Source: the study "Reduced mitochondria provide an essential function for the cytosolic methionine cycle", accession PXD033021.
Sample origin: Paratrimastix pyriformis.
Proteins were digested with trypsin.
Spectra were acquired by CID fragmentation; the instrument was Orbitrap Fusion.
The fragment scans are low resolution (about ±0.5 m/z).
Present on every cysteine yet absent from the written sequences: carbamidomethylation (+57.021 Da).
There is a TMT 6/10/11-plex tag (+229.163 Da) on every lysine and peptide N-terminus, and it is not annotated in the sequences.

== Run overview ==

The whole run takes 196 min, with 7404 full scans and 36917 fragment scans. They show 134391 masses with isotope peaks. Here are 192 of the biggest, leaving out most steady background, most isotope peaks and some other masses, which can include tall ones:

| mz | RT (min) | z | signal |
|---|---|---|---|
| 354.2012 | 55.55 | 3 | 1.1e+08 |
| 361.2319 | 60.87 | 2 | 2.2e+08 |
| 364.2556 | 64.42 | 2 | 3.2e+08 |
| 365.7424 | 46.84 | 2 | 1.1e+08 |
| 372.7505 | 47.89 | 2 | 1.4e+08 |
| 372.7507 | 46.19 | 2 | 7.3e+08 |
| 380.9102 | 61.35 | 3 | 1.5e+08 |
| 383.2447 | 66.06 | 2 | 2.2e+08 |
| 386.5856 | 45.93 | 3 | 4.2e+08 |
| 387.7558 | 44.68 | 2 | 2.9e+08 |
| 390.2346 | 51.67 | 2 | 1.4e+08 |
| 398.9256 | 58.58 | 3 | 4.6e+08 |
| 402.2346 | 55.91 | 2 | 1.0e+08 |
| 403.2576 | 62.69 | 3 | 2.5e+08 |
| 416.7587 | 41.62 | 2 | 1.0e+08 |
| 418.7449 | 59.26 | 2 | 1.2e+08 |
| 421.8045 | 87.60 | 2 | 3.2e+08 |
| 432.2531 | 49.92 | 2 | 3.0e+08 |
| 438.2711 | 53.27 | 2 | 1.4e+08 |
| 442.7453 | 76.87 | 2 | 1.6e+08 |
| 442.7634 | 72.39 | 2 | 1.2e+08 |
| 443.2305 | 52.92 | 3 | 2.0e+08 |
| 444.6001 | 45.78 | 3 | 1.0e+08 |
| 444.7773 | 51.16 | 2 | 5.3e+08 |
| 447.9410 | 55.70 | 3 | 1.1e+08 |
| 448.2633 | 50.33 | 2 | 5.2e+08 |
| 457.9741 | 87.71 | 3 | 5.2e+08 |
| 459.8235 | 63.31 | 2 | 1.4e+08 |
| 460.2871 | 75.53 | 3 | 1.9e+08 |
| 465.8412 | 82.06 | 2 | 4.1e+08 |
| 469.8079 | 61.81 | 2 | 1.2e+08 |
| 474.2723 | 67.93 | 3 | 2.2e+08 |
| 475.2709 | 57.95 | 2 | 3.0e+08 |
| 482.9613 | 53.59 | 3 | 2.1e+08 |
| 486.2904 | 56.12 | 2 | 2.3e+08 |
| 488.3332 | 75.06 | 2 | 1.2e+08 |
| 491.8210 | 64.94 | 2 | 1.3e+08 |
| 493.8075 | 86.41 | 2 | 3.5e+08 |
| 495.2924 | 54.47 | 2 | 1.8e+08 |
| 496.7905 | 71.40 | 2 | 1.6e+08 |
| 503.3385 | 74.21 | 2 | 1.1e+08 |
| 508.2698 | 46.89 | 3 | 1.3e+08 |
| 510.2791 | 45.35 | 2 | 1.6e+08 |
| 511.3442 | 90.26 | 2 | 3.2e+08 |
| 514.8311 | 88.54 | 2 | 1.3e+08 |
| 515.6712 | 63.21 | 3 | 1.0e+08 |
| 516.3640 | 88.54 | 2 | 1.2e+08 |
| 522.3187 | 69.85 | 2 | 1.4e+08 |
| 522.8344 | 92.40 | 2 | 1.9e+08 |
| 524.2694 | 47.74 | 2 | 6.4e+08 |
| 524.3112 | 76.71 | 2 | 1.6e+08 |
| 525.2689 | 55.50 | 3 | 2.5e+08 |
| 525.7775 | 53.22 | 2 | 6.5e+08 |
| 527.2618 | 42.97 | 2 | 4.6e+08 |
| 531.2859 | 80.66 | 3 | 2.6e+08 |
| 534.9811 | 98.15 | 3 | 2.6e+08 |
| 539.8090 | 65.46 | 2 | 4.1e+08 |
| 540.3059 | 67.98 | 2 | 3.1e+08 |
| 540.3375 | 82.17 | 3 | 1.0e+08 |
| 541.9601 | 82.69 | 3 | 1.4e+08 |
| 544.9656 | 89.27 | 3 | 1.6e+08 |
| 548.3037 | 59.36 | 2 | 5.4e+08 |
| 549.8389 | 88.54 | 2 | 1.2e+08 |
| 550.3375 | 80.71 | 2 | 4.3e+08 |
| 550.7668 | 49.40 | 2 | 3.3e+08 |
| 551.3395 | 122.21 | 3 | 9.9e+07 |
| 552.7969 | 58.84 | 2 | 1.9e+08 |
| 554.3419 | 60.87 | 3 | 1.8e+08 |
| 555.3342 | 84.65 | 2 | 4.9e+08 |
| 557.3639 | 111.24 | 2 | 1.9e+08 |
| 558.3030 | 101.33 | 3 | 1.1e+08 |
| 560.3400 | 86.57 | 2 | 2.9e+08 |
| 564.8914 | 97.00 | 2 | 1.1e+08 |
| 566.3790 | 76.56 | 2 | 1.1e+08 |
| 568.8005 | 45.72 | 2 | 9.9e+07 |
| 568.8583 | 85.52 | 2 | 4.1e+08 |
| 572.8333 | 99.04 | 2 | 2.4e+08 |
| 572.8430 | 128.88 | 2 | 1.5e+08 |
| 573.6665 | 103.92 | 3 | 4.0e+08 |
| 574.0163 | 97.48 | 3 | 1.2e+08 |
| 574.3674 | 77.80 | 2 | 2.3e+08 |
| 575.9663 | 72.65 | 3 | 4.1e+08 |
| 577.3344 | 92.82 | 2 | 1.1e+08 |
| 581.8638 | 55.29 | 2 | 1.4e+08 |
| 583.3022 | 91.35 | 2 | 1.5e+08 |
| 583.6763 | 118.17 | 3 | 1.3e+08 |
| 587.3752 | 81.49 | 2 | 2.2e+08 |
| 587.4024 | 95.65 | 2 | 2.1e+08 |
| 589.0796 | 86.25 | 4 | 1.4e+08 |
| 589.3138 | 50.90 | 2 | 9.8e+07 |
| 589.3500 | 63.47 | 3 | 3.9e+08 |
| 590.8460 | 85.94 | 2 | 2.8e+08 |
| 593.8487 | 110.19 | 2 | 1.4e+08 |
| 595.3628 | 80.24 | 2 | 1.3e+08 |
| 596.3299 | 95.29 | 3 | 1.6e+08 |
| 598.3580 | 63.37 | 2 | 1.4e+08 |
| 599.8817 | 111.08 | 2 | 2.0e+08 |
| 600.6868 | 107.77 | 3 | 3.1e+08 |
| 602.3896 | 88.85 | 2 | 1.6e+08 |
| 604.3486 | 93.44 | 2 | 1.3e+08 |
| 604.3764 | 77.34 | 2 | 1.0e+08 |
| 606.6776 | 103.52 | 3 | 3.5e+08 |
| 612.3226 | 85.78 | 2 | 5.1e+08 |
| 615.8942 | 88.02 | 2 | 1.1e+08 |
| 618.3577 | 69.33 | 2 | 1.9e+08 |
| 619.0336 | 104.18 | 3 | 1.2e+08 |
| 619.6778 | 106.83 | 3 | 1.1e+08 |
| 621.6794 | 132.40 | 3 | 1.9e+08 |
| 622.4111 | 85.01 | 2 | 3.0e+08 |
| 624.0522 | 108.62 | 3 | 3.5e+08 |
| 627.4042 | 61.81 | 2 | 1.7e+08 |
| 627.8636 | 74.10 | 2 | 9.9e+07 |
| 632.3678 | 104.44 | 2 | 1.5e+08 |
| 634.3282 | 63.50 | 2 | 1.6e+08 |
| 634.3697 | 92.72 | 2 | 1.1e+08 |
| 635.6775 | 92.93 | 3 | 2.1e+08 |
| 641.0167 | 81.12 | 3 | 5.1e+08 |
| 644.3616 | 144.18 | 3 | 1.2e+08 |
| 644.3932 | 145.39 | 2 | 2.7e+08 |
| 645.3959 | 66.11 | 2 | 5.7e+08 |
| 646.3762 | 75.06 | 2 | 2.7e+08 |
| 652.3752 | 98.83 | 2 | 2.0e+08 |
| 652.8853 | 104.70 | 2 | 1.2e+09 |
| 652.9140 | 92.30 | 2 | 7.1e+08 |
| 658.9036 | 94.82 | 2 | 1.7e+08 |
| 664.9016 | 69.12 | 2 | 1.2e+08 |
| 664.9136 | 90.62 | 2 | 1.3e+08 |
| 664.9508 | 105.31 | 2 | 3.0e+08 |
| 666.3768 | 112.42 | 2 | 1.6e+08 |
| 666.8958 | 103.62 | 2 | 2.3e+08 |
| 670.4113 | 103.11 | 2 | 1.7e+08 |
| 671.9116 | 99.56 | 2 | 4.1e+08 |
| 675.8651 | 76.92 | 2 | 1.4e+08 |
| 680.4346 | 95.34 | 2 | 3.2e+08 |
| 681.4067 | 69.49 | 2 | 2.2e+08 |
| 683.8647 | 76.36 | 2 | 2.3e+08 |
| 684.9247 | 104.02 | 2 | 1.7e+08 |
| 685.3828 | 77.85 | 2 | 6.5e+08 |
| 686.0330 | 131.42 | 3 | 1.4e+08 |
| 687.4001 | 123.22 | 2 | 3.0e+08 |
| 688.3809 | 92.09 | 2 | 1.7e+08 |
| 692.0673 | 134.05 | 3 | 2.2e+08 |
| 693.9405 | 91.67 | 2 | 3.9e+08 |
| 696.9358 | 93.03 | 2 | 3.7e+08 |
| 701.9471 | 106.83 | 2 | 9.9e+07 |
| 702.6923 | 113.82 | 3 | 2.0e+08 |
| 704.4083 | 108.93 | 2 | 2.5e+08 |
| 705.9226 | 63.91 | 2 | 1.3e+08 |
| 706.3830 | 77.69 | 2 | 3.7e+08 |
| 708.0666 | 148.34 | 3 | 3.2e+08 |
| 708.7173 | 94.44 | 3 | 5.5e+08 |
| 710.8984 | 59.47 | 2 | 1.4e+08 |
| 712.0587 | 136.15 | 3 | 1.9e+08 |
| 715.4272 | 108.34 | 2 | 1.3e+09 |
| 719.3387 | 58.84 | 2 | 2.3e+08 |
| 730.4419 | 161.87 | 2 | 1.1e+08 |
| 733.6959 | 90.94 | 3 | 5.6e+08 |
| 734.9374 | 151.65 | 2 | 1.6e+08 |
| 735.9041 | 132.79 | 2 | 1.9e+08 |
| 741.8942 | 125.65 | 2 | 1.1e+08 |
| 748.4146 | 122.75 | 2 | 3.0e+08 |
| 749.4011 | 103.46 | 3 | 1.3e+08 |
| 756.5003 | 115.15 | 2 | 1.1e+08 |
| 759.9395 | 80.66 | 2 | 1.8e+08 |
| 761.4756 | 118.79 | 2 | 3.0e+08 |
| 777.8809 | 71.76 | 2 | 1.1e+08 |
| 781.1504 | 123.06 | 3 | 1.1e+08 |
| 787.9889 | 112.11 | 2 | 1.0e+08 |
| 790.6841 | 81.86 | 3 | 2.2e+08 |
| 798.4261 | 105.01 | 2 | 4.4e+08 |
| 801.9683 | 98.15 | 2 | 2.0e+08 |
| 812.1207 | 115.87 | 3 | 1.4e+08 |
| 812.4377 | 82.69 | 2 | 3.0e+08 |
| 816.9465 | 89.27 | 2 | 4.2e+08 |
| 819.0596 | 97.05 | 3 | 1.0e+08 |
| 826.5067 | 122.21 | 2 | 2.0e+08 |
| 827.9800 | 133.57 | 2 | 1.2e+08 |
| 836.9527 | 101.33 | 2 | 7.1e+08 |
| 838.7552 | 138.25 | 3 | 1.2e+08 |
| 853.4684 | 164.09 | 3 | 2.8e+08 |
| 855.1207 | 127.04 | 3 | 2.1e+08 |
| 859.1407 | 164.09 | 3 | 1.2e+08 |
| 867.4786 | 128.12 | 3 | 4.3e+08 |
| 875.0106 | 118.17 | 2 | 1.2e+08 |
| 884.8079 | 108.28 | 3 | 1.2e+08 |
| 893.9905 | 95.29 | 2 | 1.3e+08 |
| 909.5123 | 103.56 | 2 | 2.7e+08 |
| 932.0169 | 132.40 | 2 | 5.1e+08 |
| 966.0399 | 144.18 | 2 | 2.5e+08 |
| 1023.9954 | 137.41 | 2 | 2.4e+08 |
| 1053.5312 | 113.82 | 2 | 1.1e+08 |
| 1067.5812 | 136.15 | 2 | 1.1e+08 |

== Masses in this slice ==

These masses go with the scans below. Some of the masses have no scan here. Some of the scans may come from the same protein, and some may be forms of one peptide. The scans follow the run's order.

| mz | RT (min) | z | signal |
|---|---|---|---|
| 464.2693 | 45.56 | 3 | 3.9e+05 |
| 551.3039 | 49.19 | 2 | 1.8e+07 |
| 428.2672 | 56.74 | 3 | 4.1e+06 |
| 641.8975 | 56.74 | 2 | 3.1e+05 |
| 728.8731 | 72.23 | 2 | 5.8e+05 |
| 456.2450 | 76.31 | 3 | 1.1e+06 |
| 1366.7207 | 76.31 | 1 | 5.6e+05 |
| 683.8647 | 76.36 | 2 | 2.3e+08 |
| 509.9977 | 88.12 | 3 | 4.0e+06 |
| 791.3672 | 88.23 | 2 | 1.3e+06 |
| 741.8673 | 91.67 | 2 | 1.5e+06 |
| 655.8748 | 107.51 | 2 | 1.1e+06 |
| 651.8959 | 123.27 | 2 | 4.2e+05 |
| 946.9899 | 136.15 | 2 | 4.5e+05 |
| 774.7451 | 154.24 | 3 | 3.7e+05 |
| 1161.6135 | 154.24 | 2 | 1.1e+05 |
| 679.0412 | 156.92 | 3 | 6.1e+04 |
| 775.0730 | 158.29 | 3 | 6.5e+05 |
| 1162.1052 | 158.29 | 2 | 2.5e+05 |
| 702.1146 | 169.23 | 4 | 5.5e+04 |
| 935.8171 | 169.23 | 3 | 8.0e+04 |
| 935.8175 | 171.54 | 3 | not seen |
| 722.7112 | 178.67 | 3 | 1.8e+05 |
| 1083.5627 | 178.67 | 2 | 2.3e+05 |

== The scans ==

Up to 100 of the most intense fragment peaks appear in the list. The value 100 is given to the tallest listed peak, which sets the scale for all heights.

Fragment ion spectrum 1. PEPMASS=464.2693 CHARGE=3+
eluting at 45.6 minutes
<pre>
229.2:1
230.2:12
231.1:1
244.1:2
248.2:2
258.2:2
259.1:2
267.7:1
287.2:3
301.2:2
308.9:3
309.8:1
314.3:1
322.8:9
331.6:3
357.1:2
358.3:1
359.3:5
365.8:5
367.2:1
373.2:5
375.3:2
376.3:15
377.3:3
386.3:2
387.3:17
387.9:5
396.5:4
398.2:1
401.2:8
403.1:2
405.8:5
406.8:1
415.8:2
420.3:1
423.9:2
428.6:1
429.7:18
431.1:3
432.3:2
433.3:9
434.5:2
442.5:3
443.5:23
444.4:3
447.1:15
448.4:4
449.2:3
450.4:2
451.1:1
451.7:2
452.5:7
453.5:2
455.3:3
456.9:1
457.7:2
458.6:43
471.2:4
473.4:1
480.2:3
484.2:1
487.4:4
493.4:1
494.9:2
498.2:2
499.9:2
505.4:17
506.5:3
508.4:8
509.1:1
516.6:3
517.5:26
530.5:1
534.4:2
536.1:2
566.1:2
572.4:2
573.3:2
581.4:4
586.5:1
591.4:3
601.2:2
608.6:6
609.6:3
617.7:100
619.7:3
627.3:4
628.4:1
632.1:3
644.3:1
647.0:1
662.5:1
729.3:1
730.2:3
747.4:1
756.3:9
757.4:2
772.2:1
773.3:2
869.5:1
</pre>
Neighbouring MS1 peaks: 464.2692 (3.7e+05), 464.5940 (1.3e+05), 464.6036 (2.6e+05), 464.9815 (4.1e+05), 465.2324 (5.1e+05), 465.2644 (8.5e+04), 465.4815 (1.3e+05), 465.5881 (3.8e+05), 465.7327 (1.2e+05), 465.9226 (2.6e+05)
Explained peaks: {"376.3": "y1 +K", "505.4": "y2 +E", "322.8": "b3 2+ +ERE", "387.3": "b4 2+ +E", "508.4": "b6 2+ +LE", "458.6": "parent-H2O 3+", "377.3": "y1 13C", "506.5": "y2 13C"}
Matches:
- EREELEK | 0.85
- something unlisted | 0.15
Protein: Protofilament ribbon protein (PAPYR_1083, A0ABQ8UTJ2)

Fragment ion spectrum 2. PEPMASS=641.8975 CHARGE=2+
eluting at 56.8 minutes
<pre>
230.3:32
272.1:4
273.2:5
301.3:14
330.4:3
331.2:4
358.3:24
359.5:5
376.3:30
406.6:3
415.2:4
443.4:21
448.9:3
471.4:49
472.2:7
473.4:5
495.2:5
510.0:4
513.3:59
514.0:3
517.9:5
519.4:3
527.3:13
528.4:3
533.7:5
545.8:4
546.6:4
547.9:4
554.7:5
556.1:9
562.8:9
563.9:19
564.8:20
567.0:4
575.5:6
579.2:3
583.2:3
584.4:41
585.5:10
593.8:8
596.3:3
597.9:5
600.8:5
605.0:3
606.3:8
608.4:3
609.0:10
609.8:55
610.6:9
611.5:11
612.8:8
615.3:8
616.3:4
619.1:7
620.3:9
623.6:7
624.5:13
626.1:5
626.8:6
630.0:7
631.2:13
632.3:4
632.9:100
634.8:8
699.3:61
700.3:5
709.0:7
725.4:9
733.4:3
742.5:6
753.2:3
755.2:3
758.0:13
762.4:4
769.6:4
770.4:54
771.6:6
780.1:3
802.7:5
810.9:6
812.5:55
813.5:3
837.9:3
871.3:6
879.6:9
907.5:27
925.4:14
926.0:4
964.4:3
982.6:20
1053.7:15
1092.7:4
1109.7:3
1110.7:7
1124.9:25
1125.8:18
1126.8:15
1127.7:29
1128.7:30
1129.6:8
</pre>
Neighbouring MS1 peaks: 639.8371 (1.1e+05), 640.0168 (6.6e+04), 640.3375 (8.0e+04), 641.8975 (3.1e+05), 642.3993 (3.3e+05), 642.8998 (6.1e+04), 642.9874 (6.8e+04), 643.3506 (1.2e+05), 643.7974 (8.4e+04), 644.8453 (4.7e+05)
Explained peaks: {"376.3": "y1 +K", "513.3": "y2 +H", "699.3": "y4 +GE", "812.5": "y5 +I", "925.4": "y6 +I", "982.6": "y7 +G", "301.3": "b1 +A", "358.3": "b2 +G", "471.4": "b3 +I", "584.4": "b4 +I", "770.4": "b6 +GE", "907.5": "b7 +H", "273.2": "a1", "330.4": "a2", "443.4": "a3", "632.9": "parent-H2O 2+", "472.2": "b3 13C", "585.5": "b4 13C", "700.3": "y4 13C", "771.6": "b6 13C", "813.5": "y5 13C"}
Matches:
- AGIIGEHK | 0.99
Protein: Elongation factor 2 (PAPYR_8680, A0ABQ8UCI6)

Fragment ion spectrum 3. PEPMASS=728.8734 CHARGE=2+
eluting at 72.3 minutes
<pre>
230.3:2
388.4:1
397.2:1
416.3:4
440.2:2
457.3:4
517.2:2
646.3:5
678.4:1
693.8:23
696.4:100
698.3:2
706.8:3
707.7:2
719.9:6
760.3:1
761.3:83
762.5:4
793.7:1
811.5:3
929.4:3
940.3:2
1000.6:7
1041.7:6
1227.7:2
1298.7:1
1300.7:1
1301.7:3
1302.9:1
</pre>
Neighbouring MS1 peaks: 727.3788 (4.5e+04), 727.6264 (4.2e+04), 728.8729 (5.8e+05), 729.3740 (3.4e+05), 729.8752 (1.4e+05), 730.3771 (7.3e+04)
Explained peaks: {"457.3": "y5", "696.4": "y8 +PAA", "811.5": "y9 +D", "1041.7": "y11 +TE", "416.3": "b1 +W", "646.3": "b3 +TE", "761.3": "b4 +D", "929.4": "b6 +PA", "1000.6": "b7 +A", "719.9": "parent-H2O 2+"}
Matches:
- WTEDPAAPGGAR | 0.99
Protein: D-alanine--D-alanine ligase (PAPYR_1583, A0ABQ8URX6)

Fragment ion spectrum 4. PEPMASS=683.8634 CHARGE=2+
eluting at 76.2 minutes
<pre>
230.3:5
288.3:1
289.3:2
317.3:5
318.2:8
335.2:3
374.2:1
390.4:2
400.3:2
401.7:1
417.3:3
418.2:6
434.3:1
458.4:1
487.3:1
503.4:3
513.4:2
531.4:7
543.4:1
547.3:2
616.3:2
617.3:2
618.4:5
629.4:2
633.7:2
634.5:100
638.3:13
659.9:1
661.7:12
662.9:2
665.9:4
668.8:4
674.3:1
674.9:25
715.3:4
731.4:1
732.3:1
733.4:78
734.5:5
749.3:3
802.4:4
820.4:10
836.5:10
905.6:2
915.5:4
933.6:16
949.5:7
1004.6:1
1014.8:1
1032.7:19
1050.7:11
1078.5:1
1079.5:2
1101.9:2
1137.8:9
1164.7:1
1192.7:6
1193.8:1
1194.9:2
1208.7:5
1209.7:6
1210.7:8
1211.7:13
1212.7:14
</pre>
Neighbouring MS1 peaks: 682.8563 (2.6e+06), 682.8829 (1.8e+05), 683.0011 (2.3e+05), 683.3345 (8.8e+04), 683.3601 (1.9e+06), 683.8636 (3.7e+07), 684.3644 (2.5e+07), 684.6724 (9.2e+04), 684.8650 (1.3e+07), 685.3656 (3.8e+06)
Explained peaks: {"335.2": "y2 +CR", "547.3": "y4 +LV", "634.5": "y5 +S", "749.3": "y6 +D", "836.5": "y7 +S", "949.5": "y8 +L", "1050.7": "y9 +T", "317.3": "b1 +S", "418.2": "b2 +T", "531.4": "b3 +L", "618.4": "b4 +S", "733.4": "b5 +D", "820.4": "b6 +S", "933.6": "b7 +L", "1032.7": "b8 +V", "1192.7": "b9 +C", "417.3": "y3-NH3", "715.3": "b5-H2O", "802.4": "b6-H2O", "915.5": "b7-H2O", "289.3": "a1", "503.4": "a3", "905.6": "a7", "674.9": "parent-H2O 2+", "734.5": "b5 13C", "1193.8": "b9 13C"}
Matches:
- STLSDSLVCR | 0.99
Protein: Elongation factor 2 (PAPYR_8680, A0ABQ8UCI6)

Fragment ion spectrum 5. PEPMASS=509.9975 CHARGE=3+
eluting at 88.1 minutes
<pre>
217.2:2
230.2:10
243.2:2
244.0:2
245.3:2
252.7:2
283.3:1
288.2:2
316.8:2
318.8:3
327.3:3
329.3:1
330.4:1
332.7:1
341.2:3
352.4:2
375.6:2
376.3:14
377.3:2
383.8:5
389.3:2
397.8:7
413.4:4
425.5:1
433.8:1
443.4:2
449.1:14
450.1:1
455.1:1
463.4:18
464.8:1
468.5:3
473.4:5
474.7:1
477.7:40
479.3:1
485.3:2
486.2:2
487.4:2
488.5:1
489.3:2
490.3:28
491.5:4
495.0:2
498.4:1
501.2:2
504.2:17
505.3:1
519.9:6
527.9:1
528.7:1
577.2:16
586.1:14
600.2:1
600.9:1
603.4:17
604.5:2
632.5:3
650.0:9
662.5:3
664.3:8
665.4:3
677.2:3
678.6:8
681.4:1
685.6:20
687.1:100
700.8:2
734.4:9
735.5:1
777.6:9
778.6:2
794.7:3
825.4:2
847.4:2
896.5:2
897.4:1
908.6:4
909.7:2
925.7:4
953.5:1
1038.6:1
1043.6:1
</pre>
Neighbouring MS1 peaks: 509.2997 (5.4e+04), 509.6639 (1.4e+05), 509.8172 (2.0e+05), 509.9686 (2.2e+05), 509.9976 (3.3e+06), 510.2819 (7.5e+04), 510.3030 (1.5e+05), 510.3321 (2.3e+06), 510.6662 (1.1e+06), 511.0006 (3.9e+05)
Explained peaks: {"376.3": "y1 +K", "490.3": "y2 +N", "603.4": "y3 +L", "734.4": "y4 +M", "847.4": "y5 +L", "485.3": "b2 +VR", "341.2": "b4 2+ +PV", "397.8": "b5 2+ +L", "925.7": "b6 +M", "463.4": "b6 2+", "519.9": "b7 2+ +L", "577.2": "b8 2+ +N", "908.6": "b6-NH3", "504.2": "parent-H2O 3+", "377.3": "y1 13C", "604.5": "y3 13C", "735.5": "y4 13C", "909.7": "b6-NH3 13C"}
Matches:
- VRPVLMLNK | 0.99
Protein: Elongation factor 2 (PAPYR_8680, A0ABQ8UCI6)

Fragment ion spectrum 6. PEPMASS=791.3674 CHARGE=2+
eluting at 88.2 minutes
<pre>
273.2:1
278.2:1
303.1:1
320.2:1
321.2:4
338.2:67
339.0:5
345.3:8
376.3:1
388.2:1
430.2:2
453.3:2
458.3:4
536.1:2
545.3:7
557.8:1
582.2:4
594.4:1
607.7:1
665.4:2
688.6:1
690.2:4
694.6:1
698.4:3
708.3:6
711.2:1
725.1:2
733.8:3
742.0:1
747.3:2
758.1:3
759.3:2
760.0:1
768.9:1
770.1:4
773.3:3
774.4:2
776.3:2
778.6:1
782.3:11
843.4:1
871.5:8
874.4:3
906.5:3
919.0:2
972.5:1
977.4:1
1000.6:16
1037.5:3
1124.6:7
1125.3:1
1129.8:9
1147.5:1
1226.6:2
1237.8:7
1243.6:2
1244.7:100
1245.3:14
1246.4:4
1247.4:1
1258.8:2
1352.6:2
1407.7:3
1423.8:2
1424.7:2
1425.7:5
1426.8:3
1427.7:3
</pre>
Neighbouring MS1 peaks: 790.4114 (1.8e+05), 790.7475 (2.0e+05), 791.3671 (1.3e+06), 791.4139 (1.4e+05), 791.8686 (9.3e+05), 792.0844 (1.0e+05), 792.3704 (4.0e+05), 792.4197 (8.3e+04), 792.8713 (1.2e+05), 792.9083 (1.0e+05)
Explained peaks: {"338.2": "y2 +YR", "582.2": "y4 +ED", "874.4": "y6 +YE", "1037.5": "y7 +Y", "1124.6": "y8 +S", "1237.8": "y9 +L", "345.3": "b1 +D", "458.3": "b2 +L", "545.3": "b3 +S", "708.3": "b4 +Y", "871.5": "b5 +Y", "1000.6": "b6 +E", "1129.8": "b7 +E", "1244.7": "b8 +D", "1407.7": "b9 +Y", "321.2": "y2-NH3", "1226.6": "b8-H2O", "782.3": "parent-H2O 2+"}
Matches:
- DLSYYEEDYR | 0.99
Protein: D-alanine--D-alanine ligase (PAPYR_1583, A0ABQ8URX6)

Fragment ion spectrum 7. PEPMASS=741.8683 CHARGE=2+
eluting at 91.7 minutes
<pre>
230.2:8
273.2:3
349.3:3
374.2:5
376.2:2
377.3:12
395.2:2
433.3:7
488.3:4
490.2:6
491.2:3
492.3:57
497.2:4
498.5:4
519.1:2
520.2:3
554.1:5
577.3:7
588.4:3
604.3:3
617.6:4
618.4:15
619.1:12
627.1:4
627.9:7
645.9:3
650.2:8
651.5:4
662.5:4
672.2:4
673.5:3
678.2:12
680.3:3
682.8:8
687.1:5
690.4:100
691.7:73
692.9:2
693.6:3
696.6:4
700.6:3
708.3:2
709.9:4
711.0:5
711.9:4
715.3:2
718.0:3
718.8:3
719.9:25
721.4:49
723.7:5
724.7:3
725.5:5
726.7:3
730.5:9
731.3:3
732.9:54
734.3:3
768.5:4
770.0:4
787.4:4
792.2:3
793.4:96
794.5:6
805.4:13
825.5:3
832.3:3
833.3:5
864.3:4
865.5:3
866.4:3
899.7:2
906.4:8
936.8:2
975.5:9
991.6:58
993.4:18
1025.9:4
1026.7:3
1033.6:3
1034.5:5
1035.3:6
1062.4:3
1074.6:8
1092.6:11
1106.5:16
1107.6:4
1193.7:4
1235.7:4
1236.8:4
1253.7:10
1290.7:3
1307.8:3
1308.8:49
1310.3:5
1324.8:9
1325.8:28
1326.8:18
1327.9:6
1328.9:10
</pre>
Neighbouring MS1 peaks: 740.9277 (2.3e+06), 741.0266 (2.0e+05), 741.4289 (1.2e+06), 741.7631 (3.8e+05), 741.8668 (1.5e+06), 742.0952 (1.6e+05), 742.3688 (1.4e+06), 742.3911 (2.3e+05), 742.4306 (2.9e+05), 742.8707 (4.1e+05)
Explained peaks: {"490.2": "y4", "577.3": "y5 +S", "690.4": "y6 +L", "805.4": "y7 +D", "991.6": "y9 +GE", "1106.5": "y10 +D", "377.3": "b1 +F", "492.3": "b2 +D", "678.2": "b4 +GE", "793.4": "b5 +D", "906.4": "b6 +L", "993.4": "b7 +S", "1092.6": "b8 +V", "1193.7": "b9 +T", "1308.8": "b10 +D", "273.2": "y2-NH3", "374.2": "y3-NH3", "787.4": "y7-H2O", "975.5": "b7-H2O", "1074.6": "b8-H2O", "1290.7": "b10-H2O", "349.3": "a1", "732.9": "parent-H2O 2+", "491.2": "y4 13C", "794.5": "b5 13C", "1107.6": "y10 13C"}
Matches:
- FDGEDLSVTDR | 0.99
Protein: Protofilament ribbon protein (PAPYR_1083, A0ABQ8UTJ2)

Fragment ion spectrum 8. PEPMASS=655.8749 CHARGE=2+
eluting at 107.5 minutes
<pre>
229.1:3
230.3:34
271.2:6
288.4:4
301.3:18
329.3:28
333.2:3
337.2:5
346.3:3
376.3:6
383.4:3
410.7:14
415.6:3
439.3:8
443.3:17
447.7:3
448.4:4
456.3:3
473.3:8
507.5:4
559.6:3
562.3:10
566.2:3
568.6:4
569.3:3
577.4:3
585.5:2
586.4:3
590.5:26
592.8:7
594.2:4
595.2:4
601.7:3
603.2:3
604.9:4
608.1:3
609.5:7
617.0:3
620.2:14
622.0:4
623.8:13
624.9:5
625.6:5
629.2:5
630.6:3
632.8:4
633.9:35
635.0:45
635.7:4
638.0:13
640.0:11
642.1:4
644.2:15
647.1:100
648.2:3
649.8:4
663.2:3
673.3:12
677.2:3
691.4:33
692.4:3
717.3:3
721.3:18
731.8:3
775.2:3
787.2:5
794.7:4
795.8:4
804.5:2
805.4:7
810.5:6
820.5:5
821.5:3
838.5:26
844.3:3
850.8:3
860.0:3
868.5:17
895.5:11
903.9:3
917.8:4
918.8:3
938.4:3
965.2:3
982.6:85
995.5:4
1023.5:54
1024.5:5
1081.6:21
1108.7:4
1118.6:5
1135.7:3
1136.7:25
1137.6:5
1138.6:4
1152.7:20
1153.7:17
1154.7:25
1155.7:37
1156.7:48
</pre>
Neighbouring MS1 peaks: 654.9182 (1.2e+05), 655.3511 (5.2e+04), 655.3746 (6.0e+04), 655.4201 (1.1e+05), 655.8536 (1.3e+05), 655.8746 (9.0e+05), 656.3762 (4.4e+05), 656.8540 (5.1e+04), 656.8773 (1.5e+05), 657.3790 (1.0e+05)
Explained peaks: {"473.3": "y4", "620.2": "y5 +F", "721.3": "y6 +T", "868.5": "y7 +F", "982.6": "y8 +N", "329.3": "b1 +V", "443.3": "b2 +N", "691.4": "b4 +FT", "838.5": "b5 +F", "895.5": "b6 +G", "1023.5": "b7 +Q", "1136.7": "b8 +I", "271.2": "y2-NH3", "456.3": "y4-NH3", "673.3": "b4-H2O", "820.5": "b5-H2O", "1118.6": "b8-H2O", "301.3": "a1", "562.3": "a3", "810.5": "a5", "995.5": "a7", "647.1": "parent-H2O 2+", "692.4": "b4 13C", "1024.5": "b7 13C", "1137.6": "b8 13C"}
Matches:
- VNFTFGQIR | 0.99
Protein: Elongation factor 2 (PAPYR_8680, A0ABQ8UCI6)

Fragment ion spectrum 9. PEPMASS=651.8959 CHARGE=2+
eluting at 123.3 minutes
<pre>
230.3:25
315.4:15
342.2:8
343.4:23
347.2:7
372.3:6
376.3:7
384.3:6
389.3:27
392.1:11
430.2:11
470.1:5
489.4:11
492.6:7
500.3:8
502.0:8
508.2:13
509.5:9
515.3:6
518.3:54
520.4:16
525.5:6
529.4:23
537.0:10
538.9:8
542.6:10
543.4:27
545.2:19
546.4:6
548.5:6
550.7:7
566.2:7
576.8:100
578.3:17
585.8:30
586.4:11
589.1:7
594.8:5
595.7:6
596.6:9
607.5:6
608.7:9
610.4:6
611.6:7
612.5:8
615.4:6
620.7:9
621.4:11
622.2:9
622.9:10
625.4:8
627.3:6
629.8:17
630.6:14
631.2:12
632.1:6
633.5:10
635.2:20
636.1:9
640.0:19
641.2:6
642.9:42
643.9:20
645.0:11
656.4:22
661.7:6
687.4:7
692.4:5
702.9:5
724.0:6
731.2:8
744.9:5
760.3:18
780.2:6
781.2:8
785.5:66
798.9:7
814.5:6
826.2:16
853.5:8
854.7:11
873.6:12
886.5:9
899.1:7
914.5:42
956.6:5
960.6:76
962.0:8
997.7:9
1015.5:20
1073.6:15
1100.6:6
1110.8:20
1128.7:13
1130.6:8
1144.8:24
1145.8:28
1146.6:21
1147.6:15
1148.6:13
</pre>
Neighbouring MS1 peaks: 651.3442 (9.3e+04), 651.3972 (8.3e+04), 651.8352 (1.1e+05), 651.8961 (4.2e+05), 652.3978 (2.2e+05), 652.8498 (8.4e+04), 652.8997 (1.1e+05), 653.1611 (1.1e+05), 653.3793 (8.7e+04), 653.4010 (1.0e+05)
Explained peaks: {"389.3": "y3 +TLR", "518.3": "y4 +E", "760.3": "y6 +LE", "873.6": "y7 +L", "960.6": "y8 +S", "343.4": "b1 +I", "430.2": "b2 +S", "543.4": "b3 +L", "656.4": "b4 +L", "785.5": "b5 +E", "914.5": "b6 +E", "1015.5": "b7 +T", "1128.7": "b8 +L", "500.3": "y4-H2O", "515.3": "a3", "886.5": "a6", "642.9": "parent-H2O 2+"}
Matches:
- ISLLEETLR | 0.99
Protein: RNA polymerase II-associated protein 3 (PAPYR_7900, A0ABQ8UDA9)

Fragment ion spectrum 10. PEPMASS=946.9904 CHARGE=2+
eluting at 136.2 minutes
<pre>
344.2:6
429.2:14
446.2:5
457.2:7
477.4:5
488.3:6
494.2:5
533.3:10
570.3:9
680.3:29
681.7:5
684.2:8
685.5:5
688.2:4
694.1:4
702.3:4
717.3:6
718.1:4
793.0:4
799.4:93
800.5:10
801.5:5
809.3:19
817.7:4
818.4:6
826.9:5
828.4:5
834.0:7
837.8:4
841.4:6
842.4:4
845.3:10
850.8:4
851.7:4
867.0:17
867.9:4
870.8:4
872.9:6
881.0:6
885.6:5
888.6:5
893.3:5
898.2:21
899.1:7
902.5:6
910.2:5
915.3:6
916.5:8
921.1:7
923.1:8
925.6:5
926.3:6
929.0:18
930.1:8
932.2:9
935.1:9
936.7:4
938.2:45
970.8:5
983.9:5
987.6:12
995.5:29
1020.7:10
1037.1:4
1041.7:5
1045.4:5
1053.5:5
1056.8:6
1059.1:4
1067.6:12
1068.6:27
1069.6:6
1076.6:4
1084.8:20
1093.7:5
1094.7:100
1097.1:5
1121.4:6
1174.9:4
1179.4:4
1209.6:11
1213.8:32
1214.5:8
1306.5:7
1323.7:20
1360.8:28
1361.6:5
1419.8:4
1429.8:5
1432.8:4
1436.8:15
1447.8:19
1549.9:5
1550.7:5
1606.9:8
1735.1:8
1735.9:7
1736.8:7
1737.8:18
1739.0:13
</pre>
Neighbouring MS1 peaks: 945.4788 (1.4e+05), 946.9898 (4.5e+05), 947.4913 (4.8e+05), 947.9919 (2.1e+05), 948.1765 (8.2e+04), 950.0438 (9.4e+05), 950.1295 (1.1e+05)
Explained peaks: {"446.2": "y4", "533.3": "y5 +S", "680.3": "y6 +F", "809.3": "y7 +E", "995.5": "y8 +W", "1094.7": "y9 +V", "1209.6": "y10 +D", "1323.7": "y11 +N", "1436.8": "y12 +L", "1549.9": "y13 +L", "1606.9": "y14 +G", "344.2": "b2 +GG", "457.2": "b3 +L", "799.4": "b6 +LND", "1084.8": "b8 +VW", "1213.8": "b9 +E", "1360.8": "b10 +F", "1447.8": "b11 +S", "1076.6": "y9-H2O", "1067.6": "b8-NH3", "1429.8": "b11-H2O", "938.2": "parent-H2O 2+", "800.5": "b6 13C", "1361.6": "b10 13C"}
Matches:
- GGLLNDVWEFSPSSR | 0.99
Protein: RNA polymerase II-associated protein 3 (PAPYR_7900, A0ABQ8UDA9)

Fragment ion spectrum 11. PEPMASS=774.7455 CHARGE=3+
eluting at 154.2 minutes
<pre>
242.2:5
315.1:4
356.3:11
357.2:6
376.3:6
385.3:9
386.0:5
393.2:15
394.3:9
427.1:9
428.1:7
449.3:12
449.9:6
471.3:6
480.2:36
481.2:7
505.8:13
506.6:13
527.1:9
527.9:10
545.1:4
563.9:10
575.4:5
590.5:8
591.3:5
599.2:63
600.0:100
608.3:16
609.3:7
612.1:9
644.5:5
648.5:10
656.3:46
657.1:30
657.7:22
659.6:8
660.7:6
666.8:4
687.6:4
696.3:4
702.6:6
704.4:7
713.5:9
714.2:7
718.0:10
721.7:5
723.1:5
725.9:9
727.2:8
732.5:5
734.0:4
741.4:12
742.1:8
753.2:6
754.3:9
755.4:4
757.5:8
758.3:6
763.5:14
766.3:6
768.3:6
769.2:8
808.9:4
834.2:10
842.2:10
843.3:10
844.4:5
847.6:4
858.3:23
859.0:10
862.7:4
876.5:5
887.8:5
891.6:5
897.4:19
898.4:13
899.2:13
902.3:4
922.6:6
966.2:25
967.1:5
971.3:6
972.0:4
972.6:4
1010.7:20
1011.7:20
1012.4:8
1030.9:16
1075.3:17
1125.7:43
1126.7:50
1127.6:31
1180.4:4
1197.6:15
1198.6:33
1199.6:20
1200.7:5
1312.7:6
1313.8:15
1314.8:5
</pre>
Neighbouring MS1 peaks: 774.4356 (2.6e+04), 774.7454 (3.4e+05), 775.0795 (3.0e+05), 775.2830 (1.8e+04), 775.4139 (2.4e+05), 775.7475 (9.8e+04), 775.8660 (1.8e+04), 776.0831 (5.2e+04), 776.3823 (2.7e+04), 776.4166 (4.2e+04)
Explained peaks: {"393.2": "y3 +FAR", "480.2": "y4 +S", "608.3": "y5 +Q", "842.2": "y7 +AY", "971.3": "y8 +E", "1197.6": "y10 +PE", "599.2": "y10 2+", "1312.7": "y11 +D", "713.5": "y12 2+ +L", "834.2": "y14 2+ +LQ", "1011.7": "y17 2+ +LLE", "656.3": "b4", "897.4": "b6 +LQ", "1010.7": "b7 +L", "1125.7": "b8 +D", "612.1": "b9 2+ +P", "858.3": "b13 2+", "754.3": "y6-NH3", "741.4": "b11 2+ or a5", "481.2": "y4 13C", "609.3": "y5 13C", "755.4": "y6-NH3 13C"}
Matches:
- ALLELQLDPEEAYQSFAR | 0.99
Protein: Elongation factor 2 (PAPYR_8680, A0ABQ8UCI6)

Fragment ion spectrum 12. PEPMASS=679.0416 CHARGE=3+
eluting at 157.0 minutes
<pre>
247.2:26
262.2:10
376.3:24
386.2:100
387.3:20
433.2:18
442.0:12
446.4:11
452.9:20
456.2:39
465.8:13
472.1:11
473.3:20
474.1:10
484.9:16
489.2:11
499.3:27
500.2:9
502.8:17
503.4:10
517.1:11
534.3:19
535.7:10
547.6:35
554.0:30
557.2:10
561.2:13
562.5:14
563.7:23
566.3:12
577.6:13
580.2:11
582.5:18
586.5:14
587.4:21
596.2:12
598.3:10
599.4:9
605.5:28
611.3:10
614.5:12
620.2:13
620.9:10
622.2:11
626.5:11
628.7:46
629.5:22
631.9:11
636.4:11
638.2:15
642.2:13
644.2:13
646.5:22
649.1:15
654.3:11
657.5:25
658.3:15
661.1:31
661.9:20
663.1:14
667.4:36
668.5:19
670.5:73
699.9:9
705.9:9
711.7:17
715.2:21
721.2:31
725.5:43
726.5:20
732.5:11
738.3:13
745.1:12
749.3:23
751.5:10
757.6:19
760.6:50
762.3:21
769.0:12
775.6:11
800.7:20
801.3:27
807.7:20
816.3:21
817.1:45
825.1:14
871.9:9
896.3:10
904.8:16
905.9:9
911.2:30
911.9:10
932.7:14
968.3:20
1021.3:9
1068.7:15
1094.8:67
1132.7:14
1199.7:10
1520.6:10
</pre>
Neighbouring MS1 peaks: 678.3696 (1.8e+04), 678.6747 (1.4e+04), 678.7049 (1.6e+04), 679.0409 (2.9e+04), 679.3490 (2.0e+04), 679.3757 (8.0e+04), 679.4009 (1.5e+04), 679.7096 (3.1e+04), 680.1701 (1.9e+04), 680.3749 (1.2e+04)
Explained peaks: {"386.2": "y3 +PNR", "499.3": "y4 +I", "586.5": "y5 +S", "456.2": "y8 2+ +PDL", "484.9": "y9 2+ +G", "566.3": "y10 2+ +Y", "757.6": "b5", "611.3": "b9 2+", "725.5": "b11 2+ +DL", "769.0": "b12 2+ +S", "626.5": "b4-H2O", "554.0": "b8-H2O 2+", "387.3": "y3 13C", "500.2": "y4 13C"}
Matches:
- DLVSLFYGPDLSIPNR | 0.90
Protein: Telomere length regulation protein TEL2 (PAPYR_10663, A0ABQ8U834)

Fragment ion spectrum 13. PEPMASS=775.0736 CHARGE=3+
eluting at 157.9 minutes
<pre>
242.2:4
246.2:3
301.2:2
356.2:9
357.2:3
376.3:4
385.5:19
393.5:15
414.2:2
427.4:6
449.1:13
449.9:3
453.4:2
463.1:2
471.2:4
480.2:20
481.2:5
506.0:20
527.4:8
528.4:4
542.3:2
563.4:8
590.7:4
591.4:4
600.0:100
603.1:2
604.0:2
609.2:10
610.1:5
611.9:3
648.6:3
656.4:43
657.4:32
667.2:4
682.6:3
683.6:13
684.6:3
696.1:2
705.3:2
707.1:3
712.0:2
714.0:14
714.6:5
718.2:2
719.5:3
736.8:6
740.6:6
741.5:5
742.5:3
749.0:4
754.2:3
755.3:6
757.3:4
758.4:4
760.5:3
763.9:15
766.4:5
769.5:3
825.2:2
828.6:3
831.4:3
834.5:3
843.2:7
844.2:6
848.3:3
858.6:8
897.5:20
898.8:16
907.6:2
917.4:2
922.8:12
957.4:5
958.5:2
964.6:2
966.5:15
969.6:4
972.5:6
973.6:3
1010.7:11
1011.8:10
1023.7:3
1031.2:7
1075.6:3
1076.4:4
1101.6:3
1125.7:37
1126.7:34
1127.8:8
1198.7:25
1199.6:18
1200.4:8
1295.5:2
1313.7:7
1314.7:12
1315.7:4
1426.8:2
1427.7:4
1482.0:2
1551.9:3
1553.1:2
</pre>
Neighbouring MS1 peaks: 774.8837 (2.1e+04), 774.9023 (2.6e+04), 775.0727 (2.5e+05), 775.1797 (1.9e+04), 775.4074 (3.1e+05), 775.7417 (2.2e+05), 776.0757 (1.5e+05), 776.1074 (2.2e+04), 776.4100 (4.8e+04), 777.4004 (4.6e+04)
Relative to scan 11, the neutral mass is about 0.98 Da heavier. Shared peaks include that scan's b4, b6, b7, b8, y3, y4, y12 2+ and y14 2+.
Explained peaks: {"246.2": "y2 +AR", "393.5": "y3 +F", "480.2": "y4 +S", "609.2": "y5 +Q[+0.9840]", "972.5": "y8 +EAY", "1101.6": "y9 +E", "1198.7": "y10 +P", "600.0": "y10 2+", "1313.7": "y11 +D", "1426.8": "y12 +L", "714.0": "y12 2+", "834.5": "y14 2+ +LQ", "898.8": "y15 2+ +E", "301.2": "b1 +A", "414.2": "b2 +L", "527.4": "b3 +L", "656.4": "b4 +E", "385.5": "b5 2+ +L", "897.5": "b6 +Q", "1010.7": "b7 +L", "506.0": "b7 2+", "1125.7": "b8 +D", "563.4": "b8 2+", "1551.9": "b12", "922.8": "b14 2+ +YQ[+0.9840]", "481.2": "y4 13C", "528.4": "b3 13C", "610.1": "y5 13C", "973.6": "y8 13C", "1199.6": "y10 13C", "1553.1": "b12 13C"}
Matches:
- ALLELQLDPEEAYQ[+0.9840]SFAR | 0.95
Protein: Elongation factor 2 (PAPYR_8680, A0ABQ8UCI6)

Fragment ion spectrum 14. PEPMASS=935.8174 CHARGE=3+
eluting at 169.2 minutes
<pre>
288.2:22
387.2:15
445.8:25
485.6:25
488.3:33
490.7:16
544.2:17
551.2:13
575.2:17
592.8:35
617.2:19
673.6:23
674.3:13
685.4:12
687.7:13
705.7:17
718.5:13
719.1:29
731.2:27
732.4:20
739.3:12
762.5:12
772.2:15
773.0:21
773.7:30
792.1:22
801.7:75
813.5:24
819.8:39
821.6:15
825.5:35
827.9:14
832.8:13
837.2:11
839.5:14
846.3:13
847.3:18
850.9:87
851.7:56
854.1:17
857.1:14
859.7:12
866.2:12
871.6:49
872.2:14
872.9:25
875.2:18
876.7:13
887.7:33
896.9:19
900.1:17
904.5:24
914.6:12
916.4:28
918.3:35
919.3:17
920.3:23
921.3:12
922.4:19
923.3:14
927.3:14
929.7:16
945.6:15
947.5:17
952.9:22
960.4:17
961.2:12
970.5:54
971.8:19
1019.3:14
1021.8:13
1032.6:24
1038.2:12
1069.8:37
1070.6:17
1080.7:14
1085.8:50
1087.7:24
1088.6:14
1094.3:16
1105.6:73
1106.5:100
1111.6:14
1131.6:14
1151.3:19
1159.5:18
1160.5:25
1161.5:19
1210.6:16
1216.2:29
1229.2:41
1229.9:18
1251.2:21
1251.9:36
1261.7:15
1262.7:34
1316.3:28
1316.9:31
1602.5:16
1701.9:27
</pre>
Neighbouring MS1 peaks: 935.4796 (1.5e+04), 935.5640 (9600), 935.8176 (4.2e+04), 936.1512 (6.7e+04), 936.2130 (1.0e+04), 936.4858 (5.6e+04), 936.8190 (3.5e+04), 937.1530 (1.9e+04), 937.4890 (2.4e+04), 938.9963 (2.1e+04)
Explained peaks: {"288.2": "y2 +LR", "387.2": "y3 +V", "488.3": "y4 +T", "617.2": "y5 +E", "718.5": "y6 +T", "846.3": "y7 +Q", "945.6": "y8 +V", "1105.6": "y9 +C", "1261.7": "y11 +GV", "918.3": "y16 2+", "871.6": "b7", "970.5": "b8 +V", "1069.8": "b9 +V", "773.0": "b13 2+", "801.7": "b14 2+ +G", "850.9": "b15 2+ +V", "1159.5": "b20 2+", "1316.3": "b23 2+ +TVL"}
Matches:
- VTDGAVVVVDCAEGVCVQTETVLR | 0.99
Protein: Elongation factor 2 (PAPYR_8680, A0ABQ8UCI6)

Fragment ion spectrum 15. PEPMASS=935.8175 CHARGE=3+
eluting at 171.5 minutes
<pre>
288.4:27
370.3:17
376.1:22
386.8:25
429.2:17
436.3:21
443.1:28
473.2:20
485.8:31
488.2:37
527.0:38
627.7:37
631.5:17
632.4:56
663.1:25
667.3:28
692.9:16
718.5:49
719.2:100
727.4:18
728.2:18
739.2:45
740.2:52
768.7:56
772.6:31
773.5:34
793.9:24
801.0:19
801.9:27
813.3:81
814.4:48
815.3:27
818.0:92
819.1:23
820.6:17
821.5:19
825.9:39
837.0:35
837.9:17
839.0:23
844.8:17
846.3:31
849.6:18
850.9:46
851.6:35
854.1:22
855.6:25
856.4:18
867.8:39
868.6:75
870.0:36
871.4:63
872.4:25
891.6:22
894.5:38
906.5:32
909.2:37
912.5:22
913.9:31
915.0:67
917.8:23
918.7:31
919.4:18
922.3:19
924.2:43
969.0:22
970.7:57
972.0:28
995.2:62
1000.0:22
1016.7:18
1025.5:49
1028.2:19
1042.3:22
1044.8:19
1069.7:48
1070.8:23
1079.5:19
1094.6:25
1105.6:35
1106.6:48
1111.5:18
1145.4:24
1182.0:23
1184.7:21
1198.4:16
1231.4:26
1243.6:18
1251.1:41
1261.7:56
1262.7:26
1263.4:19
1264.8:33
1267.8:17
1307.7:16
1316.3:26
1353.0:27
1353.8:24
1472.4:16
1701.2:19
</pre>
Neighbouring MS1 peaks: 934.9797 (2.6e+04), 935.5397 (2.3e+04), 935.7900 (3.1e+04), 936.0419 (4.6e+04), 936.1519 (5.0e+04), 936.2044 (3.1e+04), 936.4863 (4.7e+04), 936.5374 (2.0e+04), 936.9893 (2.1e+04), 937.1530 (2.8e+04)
The same precursor as scan 14, but 2 min later. Shared peaks include that scan's b15 2+, b23 2+, y2, y4, y6, y9, y11 and y16 2+.
Explained peaks: {"288.4": "y2 +LR", "488.2": "y4 +TV", "718.5": "y6 +TE", "1105.6": "y9 +CVQ", "1261.7": "y11 +GV", "631.5": "y11 2+", "918.7": "y16 2+", "871.4": "b7", "970.7": "b8 +V", "1069.7": "b9 +V", "1184.7": "b10 +D", "850.9": "b15 2+", "1044.8": "b18 2+ +CVQ", "1316.3": "b23 2+", "370.3": "y3-NH3", "772.6": "b6 or b13 2+", "872.4": "b7 13C", "1070.8": "b9 13C", "1262.7": "y11 13C"}
Matches:
- VTDGAVVVVDCAEGVCVQTETVLR | 0.99
Protein: Elongation factor 2 (PAPYR_8680, A0ABQ8UCI6)

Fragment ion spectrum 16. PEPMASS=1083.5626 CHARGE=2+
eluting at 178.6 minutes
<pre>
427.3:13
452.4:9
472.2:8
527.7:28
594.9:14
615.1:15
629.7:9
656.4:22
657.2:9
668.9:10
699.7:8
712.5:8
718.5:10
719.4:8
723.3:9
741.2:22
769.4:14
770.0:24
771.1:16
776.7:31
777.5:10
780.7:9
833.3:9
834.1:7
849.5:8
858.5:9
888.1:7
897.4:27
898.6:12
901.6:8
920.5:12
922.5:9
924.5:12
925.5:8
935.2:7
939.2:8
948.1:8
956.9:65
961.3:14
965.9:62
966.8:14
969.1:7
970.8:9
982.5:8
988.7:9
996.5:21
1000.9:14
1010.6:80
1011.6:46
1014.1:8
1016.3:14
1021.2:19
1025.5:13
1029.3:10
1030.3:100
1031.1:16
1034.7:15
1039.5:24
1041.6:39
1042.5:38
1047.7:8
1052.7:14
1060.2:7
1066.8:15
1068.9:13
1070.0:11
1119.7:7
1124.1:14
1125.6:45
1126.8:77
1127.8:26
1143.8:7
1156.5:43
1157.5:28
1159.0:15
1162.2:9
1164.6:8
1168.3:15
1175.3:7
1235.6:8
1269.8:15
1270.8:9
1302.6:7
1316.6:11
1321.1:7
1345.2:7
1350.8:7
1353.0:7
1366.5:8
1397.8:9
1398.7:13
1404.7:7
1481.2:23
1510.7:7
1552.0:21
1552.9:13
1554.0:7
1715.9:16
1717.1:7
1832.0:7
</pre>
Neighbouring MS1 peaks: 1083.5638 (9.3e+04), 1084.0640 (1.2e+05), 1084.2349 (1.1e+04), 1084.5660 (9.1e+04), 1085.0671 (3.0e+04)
Compared with scan 11, the neutral mass is about 156.10 Da lighter. Shared peaks include that scan's b4, b6, b7 and b8. Shifted by that mass: scan 11's y5 to 452.4 (y4 here), y10 to 1041.6 (y9 here), y11 to 1156.5 (y10 here).
Explained peaks: {"452.4": "y4", "615.1": "y5 +Y", "1041.6": "y9", "1156.5": "y10 +D", "1269.8": "y11 +L", "1397.8": "y12 +Q", "1510.7": "y13 +L", "656.4": "b4", "769.4": "b5 +L", "897.4": "b6 +Q", "1010.6": "b7 +L", "1125.6": "b8 +D", "1552.0": "b12", "657.2": "b4 13C", "898.6": "b6 13C", "1011.6": "b7 13C", "1157.5": "y10 13C", "1270.8": "y11 13C", "1552.9": "b12 13C"}
Matches:
- ALLELQLDPEEAYQSFA | 0.99
Protein: Elongation factor 2 (PAPYR_8680, A0ABQ8UCI6)

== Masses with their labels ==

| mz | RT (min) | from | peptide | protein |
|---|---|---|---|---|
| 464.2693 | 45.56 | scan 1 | EREELEK | Protofilament ribbon protein (A0ABQ8UTJ2) |
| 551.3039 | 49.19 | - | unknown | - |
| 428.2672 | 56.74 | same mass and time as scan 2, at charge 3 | AGIIGEHK | Elongation factor 2 (A0ABQ8UCI6) |
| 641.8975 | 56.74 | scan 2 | AGIIGEHK | Elongation factor 2 (A0ABQ8UCI6) |
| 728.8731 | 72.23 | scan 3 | WTEDPAAPGGAR | D-alanine--D-alanine ligase (A0ABQ8URX6) |
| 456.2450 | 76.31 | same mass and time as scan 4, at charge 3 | STLSDSLVCR | Elongation factor 2 (A0ABQ8UCI6) |
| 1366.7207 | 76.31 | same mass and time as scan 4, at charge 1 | STLSDSLVCR | Elongation factor 2 (A0ABQ8UCI6) |
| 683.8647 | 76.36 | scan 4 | STLSDSLVCR | Elongation factor 2 (A0ABQ8UCI6) |
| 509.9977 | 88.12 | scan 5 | VRPVLMLNK | Elongation factor 2 (A0ABQ8UCI6) |
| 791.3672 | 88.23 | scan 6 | DLSYYEEDYR | D-alanine--D-alanine ligase (A0ABQ8URX6) |
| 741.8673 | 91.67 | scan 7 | FDGEDLSVTDR | Protofilament ribbon protein (A0ABQ8UTJ2) |
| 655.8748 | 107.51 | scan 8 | VNFTFGQIR | Elongation factor 2 (A0ABQ8UCI6) |
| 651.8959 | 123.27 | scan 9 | ISLLEETLR | RNA polymerase II-associated protein 3 (A0ABQ8UDA9) |
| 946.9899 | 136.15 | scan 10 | GGLLNDVWEFSPSSR | RNA polymerase II-associated protein 3 (A0ABQ8UDA9) |
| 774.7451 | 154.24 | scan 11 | ALLELQLDPEEAYQSFAR | Elongation factor 2 (A0ABQ8UCI6) |
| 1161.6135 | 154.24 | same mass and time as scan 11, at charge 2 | ALLELQLDPEEAYQSFAR | Elongation factor 2 (A0ABQ8UCI6) |
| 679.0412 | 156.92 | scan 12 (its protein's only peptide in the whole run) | DLVSLFYGPDLSIPNR | Telomere length regulation protein TEL2 (A0ABQ8U834) (rests on one peptide) |
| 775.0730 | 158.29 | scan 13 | ALLELQLDPEEAYQ[+0.9840]SFAR | Elongation factor 2 (A0ABQ8UCI6) |
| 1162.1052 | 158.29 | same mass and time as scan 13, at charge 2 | ALLELQLDPEEAYQ[+0.9840]SFAR | Elongation factor 2 (A0ABQ8UCI6) |
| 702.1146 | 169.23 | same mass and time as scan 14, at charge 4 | VTDGAVVVVDCAEGVCVQTETVLR | Elongation factor 2 (A0ABQ8UCI6) |
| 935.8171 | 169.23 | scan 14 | VTDGAVVVVDCAEGVCVQTETVLR | Elongation factor 2 (A0ABQ8UCI6) |
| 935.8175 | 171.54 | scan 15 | VTDGAVVVVDCAEGVCVQTETVLR | Elongation factor 2 (A0ABQ8UCI6) |
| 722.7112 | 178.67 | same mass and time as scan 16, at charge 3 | ALLELQLDPEEAYQSFA | Elongation factor 2 (A0ABQ8UCI6) |
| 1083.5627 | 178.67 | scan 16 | ALLELQLDPEEAYQSFA | Elongation factor 2 (A0ABQ8UCI6) |

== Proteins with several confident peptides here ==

- Scans 1 and 7: 2 peptides of Protofilament ribbon protein (PAPYR_1083, A0ABQ8UTJ2). These scans cover residues 53-59 and 141-151 of its 415 residues.
- Scans 2, 4, 5, 8, 11, 13, 14, 15 and 16: 7 peptides of Elongation factor 2 (PAPYR_8680, A0ABQ8UCI6). These scans cover residues 71-79, 102-119, 182-205, 212-220 and 224-241 of its 902 residues.
- Scans 3 and 6: 2 peptides of D-alanine--D-alanine ligase (PAPYR_1583, A0ABQ8URX6). These scans cover residues 158-167 and 252-263 of its 439 residues.
- Scans 9 and 10: 2 peptides of RNA polymerase II-associated protein 3 (PAPYR_7900, A0ABQ8UDA9). These scans cover residues 484-498 and 1079-1087 of its 1273 residues.